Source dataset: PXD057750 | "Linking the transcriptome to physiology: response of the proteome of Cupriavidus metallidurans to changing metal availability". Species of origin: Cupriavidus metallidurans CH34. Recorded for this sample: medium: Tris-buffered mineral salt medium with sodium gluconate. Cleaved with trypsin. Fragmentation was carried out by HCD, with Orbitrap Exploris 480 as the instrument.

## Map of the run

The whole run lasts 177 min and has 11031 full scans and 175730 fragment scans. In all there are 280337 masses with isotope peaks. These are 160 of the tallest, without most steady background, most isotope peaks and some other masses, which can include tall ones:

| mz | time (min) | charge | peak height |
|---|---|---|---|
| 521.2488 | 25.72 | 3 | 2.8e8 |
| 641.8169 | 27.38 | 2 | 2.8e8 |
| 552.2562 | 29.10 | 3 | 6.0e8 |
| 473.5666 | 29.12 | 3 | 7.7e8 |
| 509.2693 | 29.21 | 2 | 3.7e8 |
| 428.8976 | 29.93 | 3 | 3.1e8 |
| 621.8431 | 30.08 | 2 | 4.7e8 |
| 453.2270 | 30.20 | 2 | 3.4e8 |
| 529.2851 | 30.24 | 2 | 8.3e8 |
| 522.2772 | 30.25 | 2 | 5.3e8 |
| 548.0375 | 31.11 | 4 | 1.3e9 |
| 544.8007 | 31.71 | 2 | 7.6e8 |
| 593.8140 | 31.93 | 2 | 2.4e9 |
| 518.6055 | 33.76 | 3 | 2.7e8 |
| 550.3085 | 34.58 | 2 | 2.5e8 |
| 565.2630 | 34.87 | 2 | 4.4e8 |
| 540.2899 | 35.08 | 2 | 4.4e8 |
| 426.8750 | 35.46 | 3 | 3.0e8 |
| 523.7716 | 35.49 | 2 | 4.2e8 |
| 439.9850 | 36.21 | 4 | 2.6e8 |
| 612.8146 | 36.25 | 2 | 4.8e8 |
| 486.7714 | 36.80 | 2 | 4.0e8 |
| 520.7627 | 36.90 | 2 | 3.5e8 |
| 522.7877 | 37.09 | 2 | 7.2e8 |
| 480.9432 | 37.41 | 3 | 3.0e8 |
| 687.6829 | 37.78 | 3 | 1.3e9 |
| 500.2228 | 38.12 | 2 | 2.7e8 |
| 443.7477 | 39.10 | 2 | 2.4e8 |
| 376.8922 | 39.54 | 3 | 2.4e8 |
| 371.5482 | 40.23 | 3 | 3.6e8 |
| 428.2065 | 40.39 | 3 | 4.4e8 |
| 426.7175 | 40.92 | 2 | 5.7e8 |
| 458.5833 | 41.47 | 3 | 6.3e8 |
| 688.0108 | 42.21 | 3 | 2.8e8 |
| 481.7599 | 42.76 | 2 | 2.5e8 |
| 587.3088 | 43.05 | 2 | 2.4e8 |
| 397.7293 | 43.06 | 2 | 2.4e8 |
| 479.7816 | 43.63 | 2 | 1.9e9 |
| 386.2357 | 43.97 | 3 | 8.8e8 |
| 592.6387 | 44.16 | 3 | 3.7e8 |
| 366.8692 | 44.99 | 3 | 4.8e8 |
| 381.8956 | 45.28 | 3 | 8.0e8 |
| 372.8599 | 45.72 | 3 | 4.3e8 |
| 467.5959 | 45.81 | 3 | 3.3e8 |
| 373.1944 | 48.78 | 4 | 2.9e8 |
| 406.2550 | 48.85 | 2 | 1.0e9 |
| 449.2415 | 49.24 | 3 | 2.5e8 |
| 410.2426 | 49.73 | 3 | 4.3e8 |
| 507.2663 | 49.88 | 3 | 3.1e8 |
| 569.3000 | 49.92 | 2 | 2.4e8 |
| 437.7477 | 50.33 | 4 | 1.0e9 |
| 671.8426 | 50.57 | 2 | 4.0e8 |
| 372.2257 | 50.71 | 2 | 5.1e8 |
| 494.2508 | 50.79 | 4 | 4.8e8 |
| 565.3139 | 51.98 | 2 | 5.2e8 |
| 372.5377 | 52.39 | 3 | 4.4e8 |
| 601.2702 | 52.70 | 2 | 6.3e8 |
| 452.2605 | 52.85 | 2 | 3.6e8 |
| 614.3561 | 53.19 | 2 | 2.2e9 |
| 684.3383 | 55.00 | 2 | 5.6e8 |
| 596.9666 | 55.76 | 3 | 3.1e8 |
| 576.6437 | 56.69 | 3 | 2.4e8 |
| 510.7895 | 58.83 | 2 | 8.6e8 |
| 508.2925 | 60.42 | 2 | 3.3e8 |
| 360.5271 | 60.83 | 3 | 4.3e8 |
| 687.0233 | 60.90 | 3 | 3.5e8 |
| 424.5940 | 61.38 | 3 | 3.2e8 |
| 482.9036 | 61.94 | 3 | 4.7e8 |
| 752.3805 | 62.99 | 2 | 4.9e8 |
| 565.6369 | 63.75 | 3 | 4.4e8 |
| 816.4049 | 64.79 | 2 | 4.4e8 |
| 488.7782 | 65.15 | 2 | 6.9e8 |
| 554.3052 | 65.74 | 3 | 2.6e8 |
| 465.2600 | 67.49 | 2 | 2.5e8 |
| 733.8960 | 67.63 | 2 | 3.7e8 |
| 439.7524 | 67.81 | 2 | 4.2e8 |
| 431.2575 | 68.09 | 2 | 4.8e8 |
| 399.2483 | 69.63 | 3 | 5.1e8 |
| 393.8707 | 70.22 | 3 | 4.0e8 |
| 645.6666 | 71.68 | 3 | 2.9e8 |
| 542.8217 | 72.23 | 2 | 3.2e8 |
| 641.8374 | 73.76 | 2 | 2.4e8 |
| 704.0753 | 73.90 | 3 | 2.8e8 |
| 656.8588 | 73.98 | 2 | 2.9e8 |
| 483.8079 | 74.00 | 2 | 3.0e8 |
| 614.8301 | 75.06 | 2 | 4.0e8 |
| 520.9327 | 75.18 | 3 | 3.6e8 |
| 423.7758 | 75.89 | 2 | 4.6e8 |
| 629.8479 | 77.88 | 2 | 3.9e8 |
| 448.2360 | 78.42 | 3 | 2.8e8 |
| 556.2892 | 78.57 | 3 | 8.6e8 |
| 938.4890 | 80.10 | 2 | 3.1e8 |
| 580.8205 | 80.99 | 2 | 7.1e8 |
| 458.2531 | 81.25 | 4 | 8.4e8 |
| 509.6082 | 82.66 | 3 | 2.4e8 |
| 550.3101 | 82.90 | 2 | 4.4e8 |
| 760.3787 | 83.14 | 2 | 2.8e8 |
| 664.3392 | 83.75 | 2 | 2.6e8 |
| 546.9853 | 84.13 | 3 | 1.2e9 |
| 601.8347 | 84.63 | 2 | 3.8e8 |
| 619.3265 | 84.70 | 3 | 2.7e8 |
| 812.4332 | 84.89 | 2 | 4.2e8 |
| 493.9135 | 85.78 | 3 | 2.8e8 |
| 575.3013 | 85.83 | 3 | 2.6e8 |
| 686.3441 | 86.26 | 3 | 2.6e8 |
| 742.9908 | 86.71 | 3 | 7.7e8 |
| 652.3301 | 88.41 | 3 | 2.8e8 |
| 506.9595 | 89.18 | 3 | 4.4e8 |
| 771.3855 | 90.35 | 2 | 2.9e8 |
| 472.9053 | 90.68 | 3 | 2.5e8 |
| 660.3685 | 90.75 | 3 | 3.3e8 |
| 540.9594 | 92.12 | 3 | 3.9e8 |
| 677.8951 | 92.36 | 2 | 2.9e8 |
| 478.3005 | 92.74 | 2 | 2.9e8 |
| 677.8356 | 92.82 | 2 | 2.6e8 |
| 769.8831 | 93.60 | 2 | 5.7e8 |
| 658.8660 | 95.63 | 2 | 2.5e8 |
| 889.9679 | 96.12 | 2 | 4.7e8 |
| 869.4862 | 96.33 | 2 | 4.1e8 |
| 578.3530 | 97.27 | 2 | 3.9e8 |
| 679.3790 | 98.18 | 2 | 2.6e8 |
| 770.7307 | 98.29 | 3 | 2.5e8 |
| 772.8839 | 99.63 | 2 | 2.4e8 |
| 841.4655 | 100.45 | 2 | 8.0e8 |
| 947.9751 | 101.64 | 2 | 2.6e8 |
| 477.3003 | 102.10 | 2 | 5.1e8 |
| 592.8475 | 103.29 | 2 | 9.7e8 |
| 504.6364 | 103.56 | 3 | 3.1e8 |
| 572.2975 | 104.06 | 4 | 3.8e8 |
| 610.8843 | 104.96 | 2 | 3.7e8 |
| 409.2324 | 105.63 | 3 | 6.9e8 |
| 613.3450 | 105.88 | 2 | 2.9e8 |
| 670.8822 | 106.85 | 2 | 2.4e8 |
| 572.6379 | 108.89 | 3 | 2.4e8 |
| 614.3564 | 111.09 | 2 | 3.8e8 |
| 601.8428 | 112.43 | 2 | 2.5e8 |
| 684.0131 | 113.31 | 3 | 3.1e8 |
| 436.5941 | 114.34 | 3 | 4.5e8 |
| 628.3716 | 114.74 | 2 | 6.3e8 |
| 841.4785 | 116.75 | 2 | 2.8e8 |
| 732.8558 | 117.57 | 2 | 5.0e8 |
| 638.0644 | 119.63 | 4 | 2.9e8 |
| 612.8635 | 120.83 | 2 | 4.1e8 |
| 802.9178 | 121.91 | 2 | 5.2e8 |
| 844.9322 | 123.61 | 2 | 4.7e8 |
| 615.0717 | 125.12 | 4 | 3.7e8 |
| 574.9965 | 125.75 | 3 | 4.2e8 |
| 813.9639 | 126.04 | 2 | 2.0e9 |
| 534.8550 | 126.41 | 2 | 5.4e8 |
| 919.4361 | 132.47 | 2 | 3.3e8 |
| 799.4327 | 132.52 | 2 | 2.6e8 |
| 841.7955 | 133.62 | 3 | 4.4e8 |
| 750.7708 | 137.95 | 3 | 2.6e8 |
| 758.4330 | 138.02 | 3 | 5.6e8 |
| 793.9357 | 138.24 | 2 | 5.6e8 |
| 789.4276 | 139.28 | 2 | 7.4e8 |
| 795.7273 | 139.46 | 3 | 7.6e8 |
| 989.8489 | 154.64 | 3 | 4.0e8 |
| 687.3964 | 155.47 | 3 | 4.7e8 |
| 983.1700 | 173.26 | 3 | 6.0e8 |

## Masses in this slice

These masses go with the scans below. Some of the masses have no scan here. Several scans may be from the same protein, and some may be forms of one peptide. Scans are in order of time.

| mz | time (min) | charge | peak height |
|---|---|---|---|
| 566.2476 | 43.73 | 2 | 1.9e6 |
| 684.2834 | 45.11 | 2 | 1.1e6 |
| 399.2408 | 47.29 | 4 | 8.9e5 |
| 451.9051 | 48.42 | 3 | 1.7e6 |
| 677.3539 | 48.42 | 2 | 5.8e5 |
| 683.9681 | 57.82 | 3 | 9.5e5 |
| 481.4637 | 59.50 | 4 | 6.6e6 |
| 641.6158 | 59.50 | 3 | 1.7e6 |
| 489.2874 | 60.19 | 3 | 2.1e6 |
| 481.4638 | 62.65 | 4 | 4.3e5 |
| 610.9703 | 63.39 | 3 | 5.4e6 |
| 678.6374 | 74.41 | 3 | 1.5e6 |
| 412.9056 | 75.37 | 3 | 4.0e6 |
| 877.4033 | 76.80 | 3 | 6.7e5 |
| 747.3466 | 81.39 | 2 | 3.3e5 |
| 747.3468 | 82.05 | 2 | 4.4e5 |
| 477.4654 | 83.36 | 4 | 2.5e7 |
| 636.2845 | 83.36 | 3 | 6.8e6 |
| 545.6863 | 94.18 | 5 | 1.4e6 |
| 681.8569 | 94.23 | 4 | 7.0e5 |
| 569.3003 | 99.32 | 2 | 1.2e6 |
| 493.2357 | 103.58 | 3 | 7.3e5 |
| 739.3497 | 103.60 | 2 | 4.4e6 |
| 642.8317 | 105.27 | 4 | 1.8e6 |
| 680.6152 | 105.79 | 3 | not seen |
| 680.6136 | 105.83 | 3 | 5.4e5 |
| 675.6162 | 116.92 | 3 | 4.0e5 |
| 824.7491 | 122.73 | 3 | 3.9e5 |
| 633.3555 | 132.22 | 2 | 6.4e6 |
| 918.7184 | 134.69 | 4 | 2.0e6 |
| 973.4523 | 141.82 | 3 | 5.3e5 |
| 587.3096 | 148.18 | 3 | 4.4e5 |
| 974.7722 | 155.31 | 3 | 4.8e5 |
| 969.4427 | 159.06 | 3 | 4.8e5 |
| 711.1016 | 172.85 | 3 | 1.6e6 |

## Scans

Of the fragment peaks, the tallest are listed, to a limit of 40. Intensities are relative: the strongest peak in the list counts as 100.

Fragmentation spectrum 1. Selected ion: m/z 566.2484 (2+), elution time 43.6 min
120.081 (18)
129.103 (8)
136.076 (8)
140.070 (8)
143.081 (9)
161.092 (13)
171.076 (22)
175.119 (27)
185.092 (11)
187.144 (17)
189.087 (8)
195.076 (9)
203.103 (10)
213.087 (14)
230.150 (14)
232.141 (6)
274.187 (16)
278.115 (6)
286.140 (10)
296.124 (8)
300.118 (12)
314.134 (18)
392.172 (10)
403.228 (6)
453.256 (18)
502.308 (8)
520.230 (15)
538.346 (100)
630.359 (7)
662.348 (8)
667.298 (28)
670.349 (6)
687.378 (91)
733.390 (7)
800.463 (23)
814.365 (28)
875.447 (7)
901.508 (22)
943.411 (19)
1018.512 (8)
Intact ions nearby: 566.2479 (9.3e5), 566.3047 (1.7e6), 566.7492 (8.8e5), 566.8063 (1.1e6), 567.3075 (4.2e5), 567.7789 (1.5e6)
Top candidate: STEFFQC(+57.02)GR
Est. probability: 0.99
Protein: Dihydropteroate synthase (folP, Q1LLB0)
Peak identities:
667.298: y5
814.365: y6
175.119: y1
171.076: b2-18
943.411: y7
120.081: immonium F
520.230: y4
161.092: a2
300.118: b3-18
392.172: y3
189.087: b2
232.141: y2

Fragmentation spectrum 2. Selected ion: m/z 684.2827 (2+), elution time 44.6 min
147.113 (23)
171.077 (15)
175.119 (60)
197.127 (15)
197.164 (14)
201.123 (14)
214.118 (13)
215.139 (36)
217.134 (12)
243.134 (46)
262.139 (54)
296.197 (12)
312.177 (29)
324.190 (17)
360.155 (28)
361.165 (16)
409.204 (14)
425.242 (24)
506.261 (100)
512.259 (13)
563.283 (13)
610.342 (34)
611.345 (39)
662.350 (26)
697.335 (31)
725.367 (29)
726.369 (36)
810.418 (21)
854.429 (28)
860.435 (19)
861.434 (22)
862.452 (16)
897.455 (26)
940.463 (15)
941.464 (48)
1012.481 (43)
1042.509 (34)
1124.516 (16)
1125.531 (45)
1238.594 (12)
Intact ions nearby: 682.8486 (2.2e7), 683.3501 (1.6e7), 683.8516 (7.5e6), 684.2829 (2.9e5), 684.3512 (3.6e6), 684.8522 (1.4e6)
Top candidate: none found

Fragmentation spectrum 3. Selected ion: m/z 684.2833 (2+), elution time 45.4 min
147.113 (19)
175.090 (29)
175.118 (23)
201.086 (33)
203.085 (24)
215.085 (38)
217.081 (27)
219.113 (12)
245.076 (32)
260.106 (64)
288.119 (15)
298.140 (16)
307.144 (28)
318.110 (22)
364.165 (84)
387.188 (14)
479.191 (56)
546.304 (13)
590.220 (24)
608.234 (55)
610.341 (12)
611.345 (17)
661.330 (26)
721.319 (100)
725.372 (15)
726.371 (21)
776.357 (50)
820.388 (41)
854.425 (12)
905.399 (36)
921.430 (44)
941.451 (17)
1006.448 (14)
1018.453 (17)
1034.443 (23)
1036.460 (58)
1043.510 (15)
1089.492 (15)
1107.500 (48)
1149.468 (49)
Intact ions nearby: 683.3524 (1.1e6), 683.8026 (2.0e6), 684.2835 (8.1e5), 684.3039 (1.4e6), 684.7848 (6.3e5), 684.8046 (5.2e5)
Top candidate: REFLDDEEDEA
Est. probability: 0.99
Protein: Uncharacterized protein (Rmet_2240, Q1LL57)
Peak identities:
776.357: b6
1149.468: b9
905.399: b7
201.086: y2-18
661.330: b5
1034.443: b8
1006.448: a8
546.304: b4
Apparently also in the isolation window: GAMADTVIEDGC(+57.02)K, 2+, precursor 683.80. Ions: y1 147.113, b3 260.106, y2 307.144, y3 364.165, y4 479.191, y5 608.234, y6 721.319, y7 820.388, y8 921.430, y9 1036.460, y10 1107.500

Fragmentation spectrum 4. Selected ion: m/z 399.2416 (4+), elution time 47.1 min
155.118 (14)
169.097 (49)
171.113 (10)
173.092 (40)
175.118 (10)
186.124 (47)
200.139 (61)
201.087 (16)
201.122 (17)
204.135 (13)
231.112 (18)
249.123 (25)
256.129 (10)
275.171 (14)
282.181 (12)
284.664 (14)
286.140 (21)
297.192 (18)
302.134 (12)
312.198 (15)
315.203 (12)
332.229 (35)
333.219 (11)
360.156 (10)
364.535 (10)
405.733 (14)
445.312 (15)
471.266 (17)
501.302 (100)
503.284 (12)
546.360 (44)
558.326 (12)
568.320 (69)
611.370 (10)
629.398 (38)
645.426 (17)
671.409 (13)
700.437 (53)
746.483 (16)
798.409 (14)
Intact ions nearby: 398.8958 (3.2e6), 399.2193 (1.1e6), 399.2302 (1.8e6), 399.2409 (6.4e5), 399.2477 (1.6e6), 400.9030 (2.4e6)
Top candidate: KSTLGAIIGGKPPQAR
Est. probability: 0.90
Protein: Dihydropteroate synthase (folP, Q1LLB0)
Peak identities:
568.320: y5
471.266: y4
284.664: y5(2+)
405.733: y8(2+)
671.409: b7
558.326: b6
175.118: y1

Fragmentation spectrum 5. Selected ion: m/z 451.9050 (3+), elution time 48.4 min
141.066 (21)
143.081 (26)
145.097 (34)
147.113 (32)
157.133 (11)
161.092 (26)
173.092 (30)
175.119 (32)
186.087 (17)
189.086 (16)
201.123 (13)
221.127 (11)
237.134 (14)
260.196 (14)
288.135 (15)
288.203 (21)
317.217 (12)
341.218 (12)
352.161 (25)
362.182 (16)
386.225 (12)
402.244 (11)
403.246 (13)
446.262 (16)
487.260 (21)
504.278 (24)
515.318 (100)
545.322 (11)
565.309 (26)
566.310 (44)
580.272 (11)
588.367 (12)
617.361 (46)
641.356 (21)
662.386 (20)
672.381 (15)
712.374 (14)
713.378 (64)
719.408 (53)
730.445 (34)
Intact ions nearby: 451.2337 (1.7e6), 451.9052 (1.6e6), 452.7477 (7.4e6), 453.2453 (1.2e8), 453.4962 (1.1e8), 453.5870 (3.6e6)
Top candidate: VHDVEQTVDALK
Est. probability: 0.90
Protein: Dihydropteroate synthase (folP, Q1LLB0)
Peak identities:
147.113: y1
352.161: b3
446.262: y4
237.134: b2
260.196: y2
545.322: y5
580.272: b5
Apparently also in the isolation window: GGAGFPTGLK, 2+, precursor 452.75. Ions: b3 186.087, y3 317.217, y5 515.318, y6 662.386, y7 719.408

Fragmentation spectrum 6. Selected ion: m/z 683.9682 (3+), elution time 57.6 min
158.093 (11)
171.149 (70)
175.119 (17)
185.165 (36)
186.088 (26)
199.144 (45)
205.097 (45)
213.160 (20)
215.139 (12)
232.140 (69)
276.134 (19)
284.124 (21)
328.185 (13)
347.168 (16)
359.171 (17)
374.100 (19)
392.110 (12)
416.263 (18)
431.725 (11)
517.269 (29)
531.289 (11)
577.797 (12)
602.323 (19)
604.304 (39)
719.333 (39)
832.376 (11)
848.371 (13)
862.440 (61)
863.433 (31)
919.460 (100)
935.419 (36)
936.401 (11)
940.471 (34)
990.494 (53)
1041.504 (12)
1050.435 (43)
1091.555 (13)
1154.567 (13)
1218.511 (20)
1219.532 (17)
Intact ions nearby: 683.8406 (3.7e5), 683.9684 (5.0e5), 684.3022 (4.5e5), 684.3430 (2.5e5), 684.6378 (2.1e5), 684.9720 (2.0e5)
Top candidate: VVELEDM(+15.99)PADSEDSGIDGR
Est. probability: 0.99
Protein: Uncharacterized protein (Rmet_2240, Q1LL57)
Peak identities:
171.149: a2
232.140: y2
199.144: b2
1050.435: y10
719.333: y7
604.304: y6
935.419: y9
517.269: y5
284.124: internal PAD
1218.511: y12
374.100: internal EDM(+15.99)-18
175.119: y1
347.168: y3
848.371: y8
328.185: b3
392.110: internal EDM(+15.99)
832.376: b7
158.093: y1-17

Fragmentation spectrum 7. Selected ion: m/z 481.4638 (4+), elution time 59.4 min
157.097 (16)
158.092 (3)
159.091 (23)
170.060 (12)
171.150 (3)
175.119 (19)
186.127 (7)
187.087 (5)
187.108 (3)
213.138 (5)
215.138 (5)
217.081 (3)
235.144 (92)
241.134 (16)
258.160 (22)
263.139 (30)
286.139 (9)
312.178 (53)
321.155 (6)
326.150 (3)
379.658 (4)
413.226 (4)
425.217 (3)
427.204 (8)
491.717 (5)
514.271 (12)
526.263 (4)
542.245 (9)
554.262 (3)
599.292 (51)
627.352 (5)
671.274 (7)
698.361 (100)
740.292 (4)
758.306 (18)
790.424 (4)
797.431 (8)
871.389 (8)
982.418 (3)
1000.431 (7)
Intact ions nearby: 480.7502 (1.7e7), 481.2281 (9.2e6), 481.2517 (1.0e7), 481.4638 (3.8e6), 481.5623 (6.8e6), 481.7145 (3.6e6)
Top candidate: GGDVM(+15.99)HDEFEYLTHTR
Est. probability: 0.90
Protein: Uncharacterized protein (Rmet_2240, Q1LL57)
Peak identities:
258.160: y2-18
175.119: y1
514.271: y4
627.352: y5
413.226: y3
790.424: y6
158.092: y1-17

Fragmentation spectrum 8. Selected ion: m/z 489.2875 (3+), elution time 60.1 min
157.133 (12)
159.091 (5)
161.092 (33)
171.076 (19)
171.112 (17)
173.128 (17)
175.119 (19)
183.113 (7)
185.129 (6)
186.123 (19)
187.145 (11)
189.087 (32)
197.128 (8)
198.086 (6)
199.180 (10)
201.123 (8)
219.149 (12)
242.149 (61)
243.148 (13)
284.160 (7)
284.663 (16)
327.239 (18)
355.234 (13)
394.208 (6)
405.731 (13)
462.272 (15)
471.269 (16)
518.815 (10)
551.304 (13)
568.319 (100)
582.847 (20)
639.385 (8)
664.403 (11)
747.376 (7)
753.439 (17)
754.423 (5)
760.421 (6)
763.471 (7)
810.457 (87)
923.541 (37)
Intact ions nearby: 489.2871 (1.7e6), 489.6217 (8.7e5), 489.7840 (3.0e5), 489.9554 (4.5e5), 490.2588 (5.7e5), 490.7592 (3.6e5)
Compared with scan 4, this peptide measures about 128.10 Da lighter. Shared peaks include scan 4's y1, y4, y5, y5(2+) and y8(2+).
Top candidate: STLGAIIGGKPPQAR
Est. probability: 0.99
Protein: Dihydropteroate synthase (folP, Q1LLB0)
Peak identities:
568.319: y5
810.457: y8
242.149: internal LGA
923.541: y9
161.092: a2
189.087: b2
582.847: y12(2+)
186.123: internal GK
171.076: b2-18
175.119: y1
171.112: internal LG
753.439: y7
471.269: y4
284.663: y5(2+)
462.272: y9(2+)
405.731: y8(2+)
355.234: internal LGAI
157.133: internal AI-28
518.815: y10(2+)
639.385: y13(2+)
284.160: b3-18
185.129: internal AI
394.208: internal PPQA

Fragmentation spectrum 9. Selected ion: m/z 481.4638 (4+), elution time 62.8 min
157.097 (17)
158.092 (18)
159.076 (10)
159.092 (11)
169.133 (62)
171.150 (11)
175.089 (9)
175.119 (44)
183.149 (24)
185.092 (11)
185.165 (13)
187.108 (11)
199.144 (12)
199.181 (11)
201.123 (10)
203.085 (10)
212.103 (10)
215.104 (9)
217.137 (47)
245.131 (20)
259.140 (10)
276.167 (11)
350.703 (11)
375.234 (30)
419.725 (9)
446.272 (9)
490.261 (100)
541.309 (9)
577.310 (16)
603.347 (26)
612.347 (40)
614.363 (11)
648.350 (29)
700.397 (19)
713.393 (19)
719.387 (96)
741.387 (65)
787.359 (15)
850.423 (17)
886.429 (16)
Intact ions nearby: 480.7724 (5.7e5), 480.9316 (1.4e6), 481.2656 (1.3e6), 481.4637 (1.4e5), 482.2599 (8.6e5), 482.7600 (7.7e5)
Top candidate: GGDVM(+15.99)HDEFEYLTHTR
Est. probability: 0.60
Protein: Uncharacterized protein (Rmet_2240, Q1LL57), if the peptide is right
Peak identities:
175.119: y1
158.092: y1-17
276.167: y2
259.140: y2-17
Apparently also in the isolation window: AGLRVDEPIDVTR, 3+, precursor 480.93. Ions: y3 375.234, y4 490.261, y5 603.347, b6 612.347, y6 700.397, b7 741.387

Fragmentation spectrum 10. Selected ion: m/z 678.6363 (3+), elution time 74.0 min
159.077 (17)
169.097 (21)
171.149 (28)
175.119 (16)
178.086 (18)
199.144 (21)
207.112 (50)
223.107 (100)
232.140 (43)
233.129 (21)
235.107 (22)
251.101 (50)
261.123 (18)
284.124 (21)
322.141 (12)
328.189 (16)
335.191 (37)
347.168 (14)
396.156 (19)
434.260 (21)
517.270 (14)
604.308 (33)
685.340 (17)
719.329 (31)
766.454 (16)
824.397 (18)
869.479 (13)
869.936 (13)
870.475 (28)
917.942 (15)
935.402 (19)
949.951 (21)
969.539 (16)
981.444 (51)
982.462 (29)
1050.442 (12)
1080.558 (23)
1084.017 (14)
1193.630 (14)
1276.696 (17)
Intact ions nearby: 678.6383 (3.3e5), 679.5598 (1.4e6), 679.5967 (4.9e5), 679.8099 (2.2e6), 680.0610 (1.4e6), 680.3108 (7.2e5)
Compared with scan 6, this peptide measures about 16.00 Da lighter. Shared peaks include scan 6's y1, y2, y3, y5, y6, y7, y9 and y10.
Top candidate: VVELEDMPADSEDSGIDGR
Est. probability: 0.99
Protein: Uncharacterized protein (Rmet_2240, Q1LL57)
Peak identities:
232.140: y2
604.308: y6
719.329: y7
171.149: a2
284.124: internal PAD
199.144: b2
935.402: y9
685.340: b6
175.119: y1
328.189: b3
517.270: y5
347.168: y3
1050.442: y10

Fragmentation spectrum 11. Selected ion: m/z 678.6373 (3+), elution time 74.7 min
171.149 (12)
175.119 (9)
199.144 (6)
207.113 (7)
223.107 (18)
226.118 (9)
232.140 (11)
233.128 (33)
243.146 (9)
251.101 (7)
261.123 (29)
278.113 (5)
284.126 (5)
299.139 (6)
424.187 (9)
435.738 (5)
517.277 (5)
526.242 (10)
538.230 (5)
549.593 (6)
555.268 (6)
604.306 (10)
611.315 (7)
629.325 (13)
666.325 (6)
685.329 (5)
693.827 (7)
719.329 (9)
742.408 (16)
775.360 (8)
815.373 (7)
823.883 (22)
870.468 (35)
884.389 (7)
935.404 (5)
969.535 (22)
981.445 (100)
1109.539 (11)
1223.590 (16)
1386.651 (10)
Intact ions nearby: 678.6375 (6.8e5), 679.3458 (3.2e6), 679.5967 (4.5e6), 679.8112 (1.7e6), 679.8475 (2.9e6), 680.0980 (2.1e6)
Same precursor as scan 10. Recurring here: scan 10's b2, b6, y1, y2, y5, y6, y7 and y9.
Top candidate: VVELEDMPADSEDSGIDGR
Est. probability: 0.90
Protein: Uncharacterized protein (Rmet_2240, Q1LL57)
Peak identities:
171.149: a2
232.140: y2
604.306: y6
175.119: y1
719.329: y7
199.144: b2
935.404: y9
685.329: b6
517.277: y5

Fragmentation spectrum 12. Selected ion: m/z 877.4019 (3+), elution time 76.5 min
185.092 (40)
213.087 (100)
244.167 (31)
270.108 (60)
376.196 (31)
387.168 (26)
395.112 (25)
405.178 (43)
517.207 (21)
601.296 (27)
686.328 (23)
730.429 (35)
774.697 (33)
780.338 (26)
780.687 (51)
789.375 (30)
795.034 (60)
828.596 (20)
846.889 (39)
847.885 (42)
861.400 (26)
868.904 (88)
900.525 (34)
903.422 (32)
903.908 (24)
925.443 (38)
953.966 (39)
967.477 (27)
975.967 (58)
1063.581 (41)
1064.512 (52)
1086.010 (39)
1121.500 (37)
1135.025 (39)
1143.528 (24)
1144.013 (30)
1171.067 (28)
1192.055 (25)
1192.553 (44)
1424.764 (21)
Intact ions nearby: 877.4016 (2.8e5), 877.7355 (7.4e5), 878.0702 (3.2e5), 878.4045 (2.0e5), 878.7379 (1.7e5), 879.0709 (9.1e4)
Top candidate: unassigned

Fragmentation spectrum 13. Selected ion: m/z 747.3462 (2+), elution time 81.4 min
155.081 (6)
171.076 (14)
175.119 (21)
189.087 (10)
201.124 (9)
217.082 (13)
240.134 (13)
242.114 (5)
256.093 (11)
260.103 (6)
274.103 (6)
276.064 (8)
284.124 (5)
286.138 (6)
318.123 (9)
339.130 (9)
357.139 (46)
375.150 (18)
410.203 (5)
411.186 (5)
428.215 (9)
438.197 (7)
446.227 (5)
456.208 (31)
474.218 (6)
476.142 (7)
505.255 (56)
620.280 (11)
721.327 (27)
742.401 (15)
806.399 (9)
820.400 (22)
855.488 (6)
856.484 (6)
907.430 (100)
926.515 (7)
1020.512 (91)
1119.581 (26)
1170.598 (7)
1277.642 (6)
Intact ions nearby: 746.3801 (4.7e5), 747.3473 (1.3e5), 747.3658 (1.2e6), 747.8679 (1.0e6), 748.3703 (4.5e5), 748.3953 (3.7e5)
Top candidate: VC(+57.02)DEAIANWM(+15.99)LR
Est. probability: 0.90
Protein: Uncharacterized protein (Rmet_2240, Q1LL57)
Peak identities:
1119.581: y9
175.119: y1
742.401: y6-64
806.399: y6
1170.598: y10-64
926.515: y8-64
856.484: y7-64 iso1
260.103: b2
855.488: y7-64

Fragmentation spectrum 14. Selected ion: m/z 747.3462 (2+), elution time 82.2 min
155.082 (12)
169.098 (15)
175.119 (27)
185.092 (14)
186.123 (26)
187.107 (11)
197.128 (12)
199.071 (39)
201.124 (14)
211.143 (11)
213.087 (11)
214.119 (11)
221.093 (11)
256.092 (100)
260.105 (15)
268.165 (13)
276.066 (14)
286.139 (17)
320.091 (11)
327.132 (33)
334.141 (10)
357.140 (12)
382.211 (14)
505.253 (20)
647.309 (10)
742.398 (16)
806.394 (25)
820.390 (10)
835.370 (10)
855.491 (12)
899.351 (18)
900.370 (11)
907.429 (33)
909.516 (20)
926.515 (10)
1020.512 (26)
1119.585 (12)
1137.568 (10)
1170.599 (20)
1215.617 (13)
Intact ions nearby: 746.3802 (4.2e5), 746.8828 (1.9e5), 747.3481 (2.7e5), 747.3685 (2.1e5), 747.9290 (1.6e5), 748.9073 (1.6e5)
The same precursor as scan 13. Recurring here: that scan's b2, y1 and y6.
Top candidate: VC(+57.02)DEAIANWM(+15.99)LR
Est. probability: 0.90
Protein: Uncharacterized protein (Rmet_2240, Q1LL57)
Peak identities:
175.119: y1
806.394: y6
742.398: y6-64
260.105: b2
926.515: y8-64

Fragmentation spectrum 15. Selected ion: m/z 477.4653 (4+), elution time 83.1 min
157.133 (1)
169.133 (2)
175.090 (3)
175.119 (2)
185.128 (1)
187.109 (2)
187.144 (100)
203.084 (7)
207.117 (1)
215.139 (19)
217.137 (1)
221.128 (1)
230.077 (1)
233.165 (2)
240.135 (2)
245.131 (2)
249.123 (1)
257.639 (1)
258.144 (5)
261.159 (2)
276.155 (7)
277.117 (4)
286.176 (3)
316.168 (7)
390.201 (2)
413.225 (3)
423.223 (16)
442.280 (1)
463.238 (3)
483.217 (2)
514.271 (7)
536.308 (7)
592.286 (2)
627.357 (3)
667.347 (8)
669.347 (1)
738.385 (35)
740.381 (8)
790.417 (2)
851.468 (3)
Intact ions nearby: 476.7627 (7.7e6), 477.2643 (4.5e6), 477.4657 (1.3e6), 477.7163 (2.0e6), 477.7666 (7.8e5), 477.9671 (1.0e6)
Against scan 7, the neutral mass is about 15.99 Da lighter. Shared peaks include scan 7's y1, y3, y4, y5 and y6.
Top candidate: GGDVMHDEFEYLTHTR
Est. probability: 0.90
Protein: Uncharacterized protein (Rmet_2240, Q1LL57)
Peak identities:
514.271: y4
627.357: y5
413.225: y3
175.119: y1
790.417: y6
483.217: y11(3+)
249.123: y4-17(2+)
257.639: y4(2+)
207.117: y3(2+)
230.077: b3
Apparently also in the isolation window: TLAMIFEK, 2+, precursor 476.76. Ions: b2 215.139, y2 276.155, b3 286.176, y3 423.223, y4 536.308, y5 667.347, y6 738.385, y7 851.468

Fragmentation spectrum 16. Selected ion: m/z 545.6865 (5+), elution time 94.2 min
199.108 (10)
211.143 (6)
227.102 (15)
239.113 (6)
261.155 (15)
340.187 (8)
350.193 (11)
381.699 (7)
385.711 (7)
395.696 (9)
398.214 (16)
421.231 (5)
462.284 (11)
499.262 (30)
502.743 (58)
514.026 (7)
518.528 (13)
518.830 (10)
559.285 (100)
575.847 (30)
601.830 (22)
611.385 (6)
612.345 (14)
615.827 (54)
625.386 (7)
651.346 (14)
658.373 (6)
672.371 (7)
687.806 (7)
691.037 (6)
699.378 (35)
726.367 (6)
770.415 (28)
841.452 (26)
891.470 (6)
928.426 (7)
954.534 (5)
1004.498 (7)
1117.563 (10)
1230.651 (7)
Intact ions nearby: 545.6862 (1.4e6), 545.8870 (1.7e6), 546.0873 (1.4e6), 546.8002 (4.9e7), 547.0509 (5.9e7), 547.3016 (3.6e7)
Top candidate: RRPLVMGILNVTPDSFSDGGQHATR
Est. probability: 0.90
Protein: Dihydropteroate synthase (folP, Q1LLB0)
Peak identities:
575.847: b10(2+)
462.284: b8(2+)
518.830: b9(2+)
928.426: y9
687.806: y13(2+)
625.386: b11(2+)
726.367: y7

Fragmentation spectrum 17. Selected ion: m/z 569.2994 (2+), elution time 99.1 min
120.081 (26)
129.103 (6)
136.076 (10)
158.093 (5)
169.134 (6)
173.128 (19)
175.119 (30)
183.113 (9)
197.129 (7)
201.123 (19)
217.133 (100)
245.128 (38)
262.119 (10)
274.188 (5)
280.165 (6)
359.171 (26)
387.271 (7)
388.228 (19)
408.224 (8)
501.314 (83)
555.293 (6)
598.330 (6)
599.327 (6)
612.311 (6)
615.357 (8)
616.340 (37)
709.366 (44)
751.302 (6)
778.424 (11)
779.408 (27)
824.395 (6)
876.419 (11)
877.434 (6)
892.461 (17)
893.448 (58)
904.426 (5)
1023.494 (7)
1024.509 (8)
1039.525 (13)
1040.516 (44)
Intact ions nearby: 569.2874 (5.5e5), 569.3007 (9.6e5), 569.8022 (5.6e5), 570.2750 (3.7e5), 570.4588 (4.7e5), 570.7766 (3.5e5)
Top candidate: ISLDPGFGFGK
Est. probability: 0.99
Protein: Dihydropteroate synthase (folP, Q1LLB0)
Peak identities:
709.366: y7
120.081: immonium F
173.128: a2
201.123: b2
183.113: b2-18
408.224: y4
1024.509: y10
129.103: y1-18
612.311: y6
555.293: y5
824.395: y8

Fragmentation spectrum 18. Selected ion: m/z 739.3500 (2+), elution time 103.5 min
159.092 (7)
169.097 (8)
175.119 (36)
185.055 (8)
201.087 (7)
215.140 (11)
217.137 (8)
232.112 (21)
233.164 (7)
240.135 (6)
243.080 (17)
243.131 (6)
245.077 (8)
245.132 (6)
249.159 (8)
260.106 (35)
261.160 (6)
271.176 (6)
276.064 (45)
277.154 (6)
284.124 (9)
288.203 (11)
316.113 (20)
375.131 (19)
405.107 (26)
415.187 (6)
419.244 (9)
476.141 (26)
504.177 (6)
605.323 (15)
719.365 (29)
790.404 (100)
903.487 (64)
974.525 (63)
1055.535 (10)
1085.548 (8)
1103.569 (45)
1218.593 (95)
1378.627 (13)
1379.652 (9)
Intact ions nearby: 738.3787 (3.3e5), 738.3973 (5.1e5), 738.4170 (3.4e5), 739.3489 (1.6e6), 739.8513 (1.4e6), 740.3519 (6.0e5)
Against scan 13, the neutral mass is about 15.99 Da lighter. Shared peaks include scan 13's b2 and y1. Shifted by that mass: that scan's y6 to 790.404, y9 to 1103.569.
Top candidate: VC(+57.02)DEAIANWMLR
Est. probability: 0.99
Protein: Uncharacterized protein (Rmet_2240, Q1LL57)
Peak identities:
790.404: y6
1218.593: y10
903.487: y7
974.525: y8
1103.569: y9
276.064: internal C(+57.02)D
175.119: y1
260.106: b2
719.365: y5
476.141: internal C(+57.02)DEA
405.107: internal C(+57.02)DE
232.112: a2
316.113: internal DEA
375.131: b3
605.323: y4
1378.627: y11
288.203: y2
419.244: y3
245.077: internal DE
1085.548: y9-18
217.137: internal ML-28
159.092: immonium W
201.087: internal EA
271.176: y2-17
504.177: b4
245.132: internal ML

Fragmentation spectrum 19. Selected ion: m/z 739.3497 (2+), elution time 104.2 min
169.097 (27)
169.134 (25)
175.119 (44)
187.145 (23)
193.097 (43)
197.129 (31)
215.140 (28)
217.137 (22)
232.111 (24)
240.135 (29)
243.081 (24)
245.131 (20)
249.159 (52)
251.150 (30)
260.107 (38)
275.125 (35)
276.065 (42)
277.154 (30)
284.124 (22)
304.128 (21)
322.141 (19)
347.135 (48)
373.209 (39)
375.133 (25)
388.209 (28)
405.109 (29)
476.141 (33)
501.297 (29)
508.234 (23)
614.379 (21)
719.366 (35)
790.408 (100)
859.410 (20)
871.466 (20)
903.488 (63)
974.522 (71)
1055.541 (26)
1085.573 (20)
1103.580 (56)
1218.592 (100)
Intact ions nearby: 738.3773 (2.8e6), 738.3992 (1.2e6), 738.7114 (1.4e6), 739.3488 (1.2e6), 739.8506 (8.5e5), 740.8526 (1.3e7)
Same precursor as scan 18. Shared peaks include that scan's b2, b3, y1, y5, y6, y7, y8 and y10.
Top candidate: VC(+57.02)DEAIANWMLR
Est. probability: 0.99
Protein: Uncharacterized protein (Rmet_2240, Q1LL57)
Peak identities:
1218.592: y10
790.408: y6
974.522: y8
903.488: y7
347.135: a3
175.119: y1
276.065: internal C(+57.02)D
260.107: b2
719.366: y5
476.141: internal C(+57.02)DEA
405.109: internal C(+57.02)DE
375.133: b3
232.111: a2
217.137: internal ML-28
245.131: internal ML

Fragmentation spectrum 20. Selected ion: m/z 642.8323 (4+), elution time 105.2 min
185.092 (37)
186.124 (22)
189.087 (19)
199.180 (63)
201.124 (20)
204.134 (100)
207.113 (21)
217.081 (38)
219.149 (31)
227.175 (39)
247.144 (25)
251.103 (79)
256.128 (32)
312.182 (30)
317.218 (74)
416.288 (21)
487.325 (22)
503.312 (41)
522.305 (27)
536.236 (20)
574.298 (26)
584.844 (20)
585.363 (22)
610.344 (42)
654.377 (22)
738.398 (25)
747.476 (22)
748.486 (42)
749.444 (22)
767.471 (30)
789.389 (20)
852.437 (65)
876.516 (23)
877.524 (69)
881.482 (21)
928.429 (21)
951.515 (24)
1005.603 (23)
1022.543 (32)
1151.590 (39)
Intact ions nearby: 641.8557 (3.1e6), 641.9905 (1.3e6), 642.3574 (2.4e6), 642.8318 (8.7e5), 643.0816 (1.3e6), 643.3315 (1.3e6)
Top candidate: ILILDNHDDFGGHAKRNEFTVR via the M+1 peak
Est. probability: 0.30
Alternative assignments: RPLVMGILNVTPDSFSDGGQHATR - 0.15
Peak identities, taking the likeliest candidate:
199.180: a2
227.175: b2
522.305: y4

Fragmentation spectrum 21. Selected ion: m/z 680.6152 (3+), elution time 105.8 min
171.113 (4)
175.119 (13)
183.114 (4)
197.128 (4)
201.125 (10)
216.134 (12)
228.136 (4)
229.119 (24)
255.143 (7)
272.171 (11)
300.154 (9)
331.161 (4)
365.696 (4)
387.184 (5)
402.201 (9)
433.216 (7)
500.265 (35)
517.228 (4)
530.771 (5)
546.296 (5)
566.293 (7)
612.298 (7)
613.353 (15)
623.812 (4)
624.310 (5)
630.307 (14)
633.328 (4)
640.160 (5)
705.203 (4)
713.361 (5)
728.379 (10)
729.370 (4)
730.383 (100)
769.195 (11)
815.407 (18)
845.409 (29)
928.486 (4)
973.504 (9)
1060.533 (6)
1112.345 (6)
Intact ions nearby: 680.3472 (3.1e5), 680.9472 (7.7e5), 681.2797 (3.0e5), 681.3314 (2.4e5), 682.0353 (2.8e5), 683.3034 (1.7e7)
Top candidate: M(+15.99)DDM(+15.99)DEIDDLSDLPMPR
Est. probability: 0.99
Protein: Uncharacterized protein (Rmet_2240, Q1LL57)
Peak identities:
500.265: y4
815.407: y7
613.353: y5
175.119: y1
272.171: y2
769.195: b6
728.379: y6
255.143: y2-17
1112.345: b9
640.160: b5
705.203: b6-64
928.486: y8

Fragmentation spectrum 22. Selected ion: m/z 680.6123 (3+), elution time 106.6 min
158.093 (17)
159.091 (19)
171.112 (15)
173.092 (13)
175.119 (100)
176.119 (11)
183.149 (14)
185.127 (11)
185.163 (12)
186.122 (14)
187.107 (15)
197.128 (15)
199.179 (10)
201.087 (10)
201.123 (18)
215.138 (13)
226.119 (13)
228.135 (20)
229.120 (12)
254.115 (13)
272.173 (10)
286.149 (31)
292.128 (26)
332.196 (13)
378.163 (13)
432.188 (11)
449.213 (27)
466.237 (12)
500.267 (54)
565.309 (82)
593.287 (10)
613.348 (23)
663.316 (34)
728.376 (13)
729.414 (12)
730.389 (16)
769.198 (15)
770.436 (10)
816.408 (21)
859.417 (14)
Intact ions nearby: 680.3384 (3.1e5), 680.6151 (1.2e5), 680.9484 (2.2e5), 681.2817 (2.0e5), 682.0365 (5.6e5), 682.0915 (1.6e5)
Same precursor as scan 21. Shared peaks include that scan's b6, y1, y2, y4, y5 and y6.
Top candidate: M(+15.99)DDM(+15.99)DEIDDLSDLPMPR
Est. probability: 0.90
Protein: Uncharacterized protein (Rmet_2240, Q1LL57)
Peak identities:
175.119: y1
500.267: y4
613.348: y5
158.093: y1-17
769.198: b6
728.376: y6
272.173: y2

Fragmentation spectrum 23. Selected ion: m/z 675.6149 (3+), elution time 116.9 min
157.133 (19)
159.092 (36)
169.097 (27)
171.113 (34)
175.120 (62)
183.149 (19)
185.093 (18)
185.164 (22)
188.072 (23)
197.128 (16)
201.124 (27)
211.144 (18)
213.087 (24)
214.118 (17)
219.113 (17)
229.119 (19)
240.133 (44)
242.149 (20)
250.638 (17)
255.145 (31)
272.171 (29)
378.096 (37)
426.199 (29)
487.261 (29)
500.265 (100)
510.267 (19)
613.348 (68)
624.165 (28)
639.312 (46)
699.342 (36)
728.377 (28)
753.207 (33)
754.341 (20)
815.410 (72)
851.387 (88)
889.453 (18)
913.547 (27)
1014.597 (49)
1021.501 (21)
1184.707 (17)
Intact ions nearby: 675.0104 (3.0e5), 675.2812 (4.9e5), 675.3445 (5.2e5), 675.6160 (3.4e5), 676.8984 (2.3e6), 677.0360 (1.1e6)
Top candidate: M(+15.99)DDMDEIDDLSDLPMPR via the M+1 peak
Est. probability: 0.95
Protein: Uncharacterized protein (Rmet_2240, Q1LL57)
Peak identities:
500.265: y4
815.410: y7
613.348: y5
175.120: y1
378.096: b3
753.207: b6
255.145: y2-17
272.171: y2
728.377: y6
624.165: b5
250.638: y4(2+)

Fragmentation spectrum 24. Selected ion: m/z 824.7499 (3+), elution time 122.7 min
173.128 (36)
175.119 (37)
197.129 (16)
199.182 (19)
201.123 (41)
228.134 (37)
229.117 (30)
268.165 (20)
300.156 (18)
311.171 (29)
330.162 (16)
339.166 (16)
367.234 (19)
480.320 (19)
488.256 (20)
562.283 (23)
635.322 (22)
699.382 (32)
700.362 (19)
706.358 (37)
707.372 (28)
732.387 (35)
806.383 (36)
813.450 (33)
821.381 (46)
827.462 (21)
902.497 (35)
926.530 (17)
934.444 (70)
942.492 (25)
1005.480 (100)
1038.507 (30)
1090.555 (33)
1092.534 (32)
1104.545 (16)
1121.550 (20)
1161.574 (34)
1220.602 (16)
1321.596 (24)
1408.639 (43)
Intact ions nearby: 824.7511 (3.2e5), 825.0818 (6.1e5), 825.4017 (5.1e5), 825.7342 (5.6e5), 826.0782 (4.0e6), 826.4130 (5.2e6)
Top candidate: VQMSAVHDAVTLQSALDAFGQAGR
Est. probability: 0.90
Protein: 2-amino-3-ketobutyrate coenzyme A ligase (kbl, Q1LDV9)
Peak identities:
821.381: y8
228.134: b2
175.119: y1
706.358: y7
1092.534: y11
1038.507: b10
635.322: y6
1121.550: b11-18
488.256: y5
300.156: internal ALD
1220.602: y12

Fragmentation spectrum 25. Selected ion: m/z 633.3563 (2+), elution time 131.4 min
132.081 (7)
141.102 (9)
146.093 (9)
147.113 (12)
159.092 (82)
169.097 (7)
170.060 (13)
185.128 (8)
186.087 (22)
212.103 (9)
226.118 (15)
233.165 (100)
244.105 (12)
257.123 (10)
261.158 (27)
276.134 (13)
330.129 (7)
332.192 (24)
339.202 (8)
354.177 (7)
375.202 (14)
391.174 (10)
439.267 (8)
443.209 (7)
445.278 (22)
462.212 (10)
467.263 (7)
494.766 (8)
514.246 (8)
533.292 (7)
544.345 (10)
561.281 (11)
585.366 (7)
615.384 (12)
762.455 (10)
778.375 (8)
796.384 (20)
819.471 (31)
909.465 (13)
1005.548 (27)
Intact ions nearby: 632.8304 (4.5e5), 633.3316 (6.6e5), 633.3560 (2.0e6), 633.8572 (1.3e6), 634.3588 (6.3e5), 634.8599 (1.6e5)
Top candidate: FIWGFAVIANK
Est. probability: 0.99
Protein: Uncharacterized protein (Rmet_2240, Q1LL57)
Peak identities:
233.165: a2
159.092: immonium W
819.471: y8
261.158: b2
1005.548: b9
332.192: y3
186.087: internal AN
445.278: y4
375.202: internal GFAV
276.134: internal GFA
615.384: y6
147.113: y1
762.455: y7
462.212: internal WGFA
544.345: y5
391.174: internal WGF
185.128: internal IA
494.766: y9-17(2+)

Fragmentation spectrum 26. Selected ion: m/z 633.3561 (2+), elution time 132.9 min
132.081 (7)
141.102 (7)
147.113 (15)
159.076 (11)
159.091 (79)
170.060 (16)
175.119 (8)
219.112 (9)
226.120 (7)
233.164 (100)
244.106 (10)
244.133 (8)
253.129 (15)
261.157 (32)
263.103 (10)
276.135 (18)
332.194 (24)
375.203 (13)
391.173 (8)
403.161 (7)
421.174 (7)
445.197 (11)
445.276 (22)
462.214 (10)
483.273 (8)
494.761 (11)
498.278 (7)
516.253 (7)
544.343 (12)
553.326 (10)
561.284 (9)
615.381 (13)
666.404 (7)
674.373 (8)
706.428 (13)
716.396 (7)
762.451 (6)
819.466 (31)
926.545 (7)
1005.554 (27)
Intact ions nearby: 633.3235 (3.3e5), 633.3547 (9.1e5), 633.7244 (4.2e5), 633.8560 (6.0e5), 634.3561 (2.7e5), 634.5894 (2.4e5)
Same precursor as scan 25. Recurring here: scan 25's b9, y1, y3, y4, y5, y6, y7 and y8.
Top candidate: FIWGFAVIANK
Est. probability: 0.99
Protein: Uncharacterized protein (Rmet_2240, Q1LL57)
Peak identities:
233.164: a2
159.091: immonium W
261.157: b2
819.466: y8
1005.554: b9
332.194: y3
445.276: y4
276.135: internal GFA
147.113: y1
615.381: y6
375.203: internal GFAV
544.343: y5
494.761: y9-17(2+)
244.106: internal WG
462.214: internal WGFA
219.112: internal FA
391.173: internal WGF
244.133: y2-17
762.451: y7

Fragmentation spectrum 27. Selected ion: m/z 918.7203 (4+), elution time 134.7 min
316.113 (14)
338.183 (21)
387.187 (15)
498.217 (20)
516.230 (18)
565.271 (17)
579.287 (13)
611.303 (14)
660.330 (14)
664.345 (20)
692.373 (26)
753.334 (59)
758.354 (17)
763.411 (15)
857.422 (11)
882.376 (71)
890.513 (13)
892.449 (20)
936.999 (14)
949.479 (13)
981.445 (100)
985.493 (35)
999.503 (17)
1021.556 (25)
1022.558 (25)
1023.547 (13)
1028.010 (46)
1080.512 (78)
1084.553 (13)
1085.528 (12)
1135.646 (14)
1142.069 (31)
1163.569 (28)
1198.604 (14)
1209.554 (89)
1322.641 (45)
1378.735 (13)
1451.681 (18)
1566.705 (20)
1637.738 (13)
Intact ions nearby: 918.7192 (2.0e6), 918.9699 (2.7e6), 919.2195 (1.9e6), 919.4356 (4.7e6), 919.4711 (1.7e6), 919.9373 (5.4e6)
Top candidate: HAEQLIAEGVDIIDIGGESSRPGSAALPLDQELDR
Est. probability: 0.90
Protein: Dihydropteroate synthase (folP, Q1LLB0)
Peak identities:
1028.010: y20(2+)
985.493: y8
1142.069: y22(2+)
1163.569: b11
692.373: b6
338.183: b6-17(2+)
664.345: y12(2+)
892.449: b8
999.503: y19(2+)
763.411: b7
660.330: y5
1198.604: y23(2+)
1084.553: y21(2+)
579.287: b5
949.479: b9
Apparently also in the isolation window: SLADELEVVEGMQFDR, 2+, precursor 919.44. Ions: b4 387.187, b5 516.230, y4 565.271, y6 753.334, b7 758.354, b8 857.422, y7 882.376, y8 981.445, y9 1080.512, y10 1209.554, y11 1322.641, y12 1451.681, y13 1566.705, y14 1637.738

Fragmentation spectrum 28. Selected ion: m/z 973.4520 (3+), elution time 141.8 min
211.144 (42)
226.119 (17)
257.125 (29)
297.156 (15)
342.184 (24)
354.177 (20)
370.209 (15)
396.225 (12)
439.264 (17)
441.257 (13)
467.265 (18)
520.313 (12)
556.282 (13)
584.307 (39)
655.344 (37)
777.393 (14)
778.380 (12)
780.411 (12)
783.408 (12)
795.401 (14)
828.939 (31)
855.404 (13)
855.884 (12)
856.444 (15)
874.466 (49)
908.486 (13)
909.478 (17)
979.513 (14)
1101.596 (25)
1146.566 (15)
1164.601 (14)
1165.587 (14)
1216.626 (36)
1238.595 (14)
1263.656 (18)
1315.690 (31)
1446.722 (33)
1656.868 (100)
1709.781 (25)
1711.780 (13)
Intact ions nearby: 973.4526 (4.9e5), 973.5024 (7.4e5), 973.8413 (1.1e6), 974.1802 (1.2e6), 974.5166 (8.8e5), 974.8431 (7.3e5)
Top candidate: no reliable match

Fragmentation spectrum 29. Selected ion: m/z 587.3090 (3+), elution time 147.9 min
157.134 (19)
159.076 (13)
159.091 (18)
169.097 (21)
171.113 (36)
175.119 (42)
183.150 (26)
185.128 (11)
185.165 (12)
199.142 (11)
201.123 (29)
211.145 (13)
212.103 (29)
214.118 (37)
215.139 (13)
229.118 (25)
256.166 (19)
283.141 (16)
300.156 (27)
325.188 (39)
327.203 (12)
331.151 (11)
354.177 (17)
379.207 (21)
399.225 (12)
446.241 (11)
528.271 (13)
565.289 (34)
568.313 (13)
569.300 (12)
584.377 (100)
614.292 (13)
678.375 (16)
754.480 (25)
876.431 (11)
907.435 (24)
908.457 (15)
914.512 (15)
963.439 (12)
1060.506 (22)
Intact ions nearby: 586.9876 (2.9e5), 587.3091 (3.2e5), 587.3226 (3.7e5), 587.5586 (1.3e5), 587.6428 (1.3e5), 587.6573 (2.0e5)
Top candidate: AALAGGADLINDIWGFR
Est. probability: 0.90
Protein: Dihydropteroate synthase (folP, Q1LLB0)
Peak identities:
175.119: y1
565.289: y4
907.435: y7
379.207: y3
256.166: b3
159.091: immonium W
678.375: y5
327.203: b4
Apparently also in the isolation window: GIEVVEFAC(+57.02)GIPNLLK, 3+, precursor 586.99. Ions: b2 171.113, b3 300.156, b4 399.225, y5 584.377, y7 754.480, y8 914.512

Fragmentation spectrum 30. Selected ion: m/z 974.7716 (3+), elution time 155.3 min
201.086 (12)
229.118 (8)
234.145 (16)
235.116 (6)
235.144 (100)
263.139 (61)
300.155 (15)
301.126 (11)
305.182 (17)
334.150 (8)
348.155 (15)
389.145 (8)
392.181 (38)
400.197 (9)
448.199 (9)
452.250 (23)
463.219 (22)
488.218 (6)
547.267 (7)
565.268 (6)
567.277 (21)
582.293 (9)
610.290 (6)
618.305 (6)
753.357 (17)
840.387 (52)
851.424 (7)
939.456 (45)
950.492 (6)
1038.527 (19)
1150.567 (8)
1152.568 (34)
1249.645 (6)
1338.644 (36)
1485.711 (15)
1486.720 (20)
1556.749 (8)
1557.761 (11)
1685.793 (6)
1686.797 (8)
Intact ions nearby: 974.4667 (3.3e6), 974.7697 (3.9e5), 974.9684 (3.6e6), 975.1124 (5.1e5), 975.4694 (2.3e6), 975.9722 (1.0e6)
Top candidate: DPQTM(+15.99)QEDPHYTDVVAEVASFLEER
Est. probability: 0.60
Protein: Dihydropteroate synthase (folP, Q1LLB0), if the peptide is right
Peak identities:
567.277: y10-17(2+)
1150.567: y10
851.424: y7
950.492: y8
1249.645: y11
Apparently also in the isolation window: YVEAFWNVVSWDFASK, 2+, precursor 974.47. Ions: y2 234.145, b2 263.139, y3 305.182, b3 392.181, y4 452.250, b4 463.219, b5 610.290, y6 753.357, y7 840.387, y8 939.456, y9 1038.527, y10 1152.568, y11 1338.644, y12 1485.711, y13 1556.749, y14 1685.793

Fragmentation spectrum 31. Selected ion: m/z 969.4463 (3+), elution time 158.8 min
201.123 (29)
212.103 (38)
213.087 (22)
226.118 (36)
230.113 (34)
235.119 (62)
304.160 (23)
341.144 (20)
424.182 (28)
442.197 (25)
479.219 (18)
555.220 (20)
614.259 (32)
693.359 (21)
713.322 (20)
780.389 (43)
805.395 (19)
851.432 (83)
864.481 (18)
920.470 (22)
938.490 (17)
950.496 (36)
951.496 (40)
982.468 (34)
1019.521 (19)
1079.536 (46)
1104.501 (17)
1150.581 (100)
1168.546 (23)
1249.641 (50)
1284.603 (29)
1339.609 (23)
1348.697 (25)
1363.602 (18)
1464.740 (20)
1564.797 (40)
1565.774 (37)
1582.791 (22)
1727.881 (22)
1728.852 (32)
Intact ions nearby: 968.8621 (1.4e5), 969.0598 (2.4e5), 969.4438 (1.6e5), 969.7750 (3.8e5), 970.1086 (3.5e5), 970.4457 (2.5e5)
Top candidate: DPQTMQEDPHYTDVVAEVASFLEER
Est. probability: 0.99
Protein: Dihydropteroate synthase (folP, Q1LLB0)
Peak identities:
1150.581: y10
851.432: y7
235.119: internal PH
1249.641: y11
1079.536: y9
780.389: y6
1564.797: y14
951.496: y8 iso1
212.103: internal QT-18
226.118: internal PQ
950.496: y8
230.113: internal QT
614.259: internal PHYTD
424.182: b4-18
1348.697: y12
442.197: b4
304.160: y2
213.087: b2
1727.881: y15
693.359: y5
713.322: internal PHYTDV
341.144: b3
555.220: b5-18

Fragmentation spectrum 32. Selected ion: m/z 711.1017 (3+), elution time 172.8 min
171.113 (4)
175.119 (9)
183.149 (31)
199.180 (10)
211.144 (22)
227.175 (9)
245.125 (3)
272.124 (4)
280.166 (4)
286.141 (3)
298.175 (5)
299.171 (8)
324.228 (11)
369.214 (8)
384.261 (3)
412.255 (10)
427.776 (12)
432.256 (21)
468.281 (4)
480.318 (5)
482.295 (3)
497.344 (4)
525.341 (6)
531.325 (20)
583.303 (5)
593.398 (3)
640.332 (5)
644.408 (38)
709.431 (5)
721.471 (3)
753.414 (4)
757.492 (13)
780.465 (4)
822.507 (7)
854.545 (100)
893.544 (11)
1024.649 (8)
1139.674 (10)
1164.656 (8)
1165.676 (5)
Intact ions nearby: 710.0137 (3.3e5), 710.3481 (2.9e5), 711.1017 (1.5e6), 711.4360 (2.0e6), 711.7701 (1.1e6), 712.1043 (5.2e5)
Top candidate: LLGQLPSLAVDGLPILVGLSR
Est. probability: 0.99
Protein: Dihydropteroate synthase (folP, Q1LLB0)
Peak identities:
854.545: y8
644.408: y6
183.149: internal LP-28
211.144: internal LP
432.256: y4
531.325: y5
757.492: y7
427.776: y8(2+)
893.544: b9
324.228: internal LPI
412.255: b4
1139.674: y11
199.180: a2
175.119: y1
227.175: b2
299.171: internal LGQ
1164.656: b12
369.214: internal PSLA
1024.649: y10
822.507: b8
525.341: b5
583.303: internal PSLAVD
480.318: internal PILVG
298.175: internal LPS
497.344: a5
272.124: internal VDG
171.113: internal LG
468.281: internal PSLAV
280.166: internal LPS-18
245.125: y2-17
593.398: internal PILVGL
384.261: a4
286.141: internal AVD

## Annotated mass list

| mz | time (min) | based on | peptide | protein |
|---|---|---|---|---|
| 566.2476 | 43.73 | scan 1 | STEFFQC(+57.02)GR | folP |
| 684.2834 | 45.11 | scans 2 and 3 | REFLDDEEDEA | Uncharacterized protein (Q1LL57) |
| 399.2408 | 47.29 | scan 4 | KSTLGAIIGGKPPQAR | folP |
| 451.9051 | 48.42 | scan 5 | VHDVEQTVDALK | folP |
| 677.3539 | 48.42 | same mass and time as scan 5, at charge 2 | VHDVEQTVDALK | folP |
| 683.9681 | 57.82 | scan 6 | VVELEDM(+15.99)PADSEDSGIDGR | Uncharacterized protein (Q1LL57) |
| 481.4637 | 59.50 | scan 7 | GGDVM(+15.99)HDEFEYLTHTR | Uncharacterized protein (Q1LL57) |
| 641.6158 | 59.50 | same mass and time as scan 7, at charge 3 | GGDVM(+15.99)HDEFEYLTHTR | Uncharacterized protein (Q1LL57) |
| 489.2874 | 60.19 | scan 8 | STLGAIIGGKPPQAR | folP |
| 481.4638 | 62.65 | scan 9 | GGDVM(+15.99)HDEFEYLTHTR (uncertain) | Uncharacterized protein (Q1LL57), if the peptide is right |
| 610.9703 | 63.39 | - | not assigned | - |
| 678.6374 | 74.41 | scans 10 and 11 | VVELEDMPADSEDSGIDGR | Uncharacterized protein (Q1LL57) |
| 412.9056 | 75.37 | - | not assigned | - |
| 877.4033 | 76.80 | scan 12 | not assigned | - |
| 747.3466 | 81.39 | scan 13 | VC(+57.02)DEAIANWM(+15.99)LR | Uncharacterized protein (Q1LL57) |
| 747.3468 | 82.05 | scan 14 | VC(+57.02)DEAIANWM(+15.99)LR | Uncharacterized protein (Q1LL57) |
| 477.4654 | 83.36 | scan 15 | GGDVMHDEFEYLTHTR | Uncharacterized protein (Q1LL57) |
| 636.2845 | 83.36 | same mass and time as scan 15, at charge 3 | GGDVMHDEFEYLTHTR | Uncharacterized protein (Q1LL57) |
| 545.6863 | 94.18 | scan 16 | RRPLVMGILNVTPDSFSDGGQHATR | folP |
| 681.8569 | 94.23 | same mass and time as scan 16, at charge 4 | RRPLVMGILNVTPDSFSDGGQHATR | folP |
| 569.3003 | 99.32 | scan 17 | ISLDPGFGFGK | folP |
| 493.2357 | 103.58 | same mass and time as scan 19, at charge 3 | VC(+57.02)DEAIANWMLR | Uncharacterized protein (Q1LL57) |
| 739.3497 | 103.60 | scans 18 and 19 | VC(+57.02)DEAIANWMLR | Uncharacterized protein (Q1LL57) |
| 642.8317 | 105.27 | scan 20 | ILILDNHDDFGGHAKRNEFTVR via the M+1 peak (only a guess) | - |
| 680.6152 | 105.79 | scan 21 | M(+15.99)DDM(+15.99)DEIDDLSDLPMPR | Uncharacterized protein (Q1LL57) |
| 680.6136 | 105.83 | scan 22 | M(+15.99)DDM(+15.99)DEIDDLSDLPMPR | Uncharacterized protein (Q1LL57) |
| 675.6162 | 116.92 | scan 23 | M(+15.99)DDMDEIDDLSDLPMPR via the M+1 peak | Uncharacterized protein (Q1LL57) |
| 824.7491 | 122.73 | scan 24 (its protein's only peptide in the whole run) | VQMSAVHDAVTLQSALDAFGQAGR | kbl (rests on one peptide) |
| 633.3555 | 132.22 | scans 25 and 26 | FIWGFAVIANK | Uncharacterized protein (Q1LL57) |
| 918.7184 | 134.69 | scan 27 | HAEQLIAEGVDIIDIGGESSRPGSAALPLDQELDR | folP |
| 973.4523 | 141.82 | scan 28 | not assigned | - |
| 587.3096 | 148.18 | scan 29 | AALAGGADLINDIWGFR | folP |
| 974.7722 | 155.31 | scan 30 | DPQTM(+15.99)QEDPHYTDVVAEVASFLEER (uncertain) | folP, if the peptide is right |
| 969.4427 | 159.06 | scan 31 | DPQTMQEDPHYTDVVAEVASFLEER | folP |
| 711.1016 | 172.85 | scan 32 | LLGQLPSLAVDGLPILVGLSR | folP |

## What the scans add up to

- Scans 1, 4, 5, 8, 16, 17, 27, 29, 31 and 32: 10 peptides of Dihydropteroate synthase (folP, Q1LLB0). These scans cover residues 2-10, 17-41, 47-81, 108-124, 147-171, 185-195, 203-239 and 260-271 of its 289 residues. Scan 30 may belong here too.
- Scans 3, 6, 7, 10, 11, 13, 14, 15, 18, 19, 21, 22, 23, 25 and 26: 6 peptides of Uncharacterized protein (Rmet_2240, Q1LL57). These scans cover residues 1-44, 52-70 and 108-130 of its 130 residues. Scan 9 may belong here too.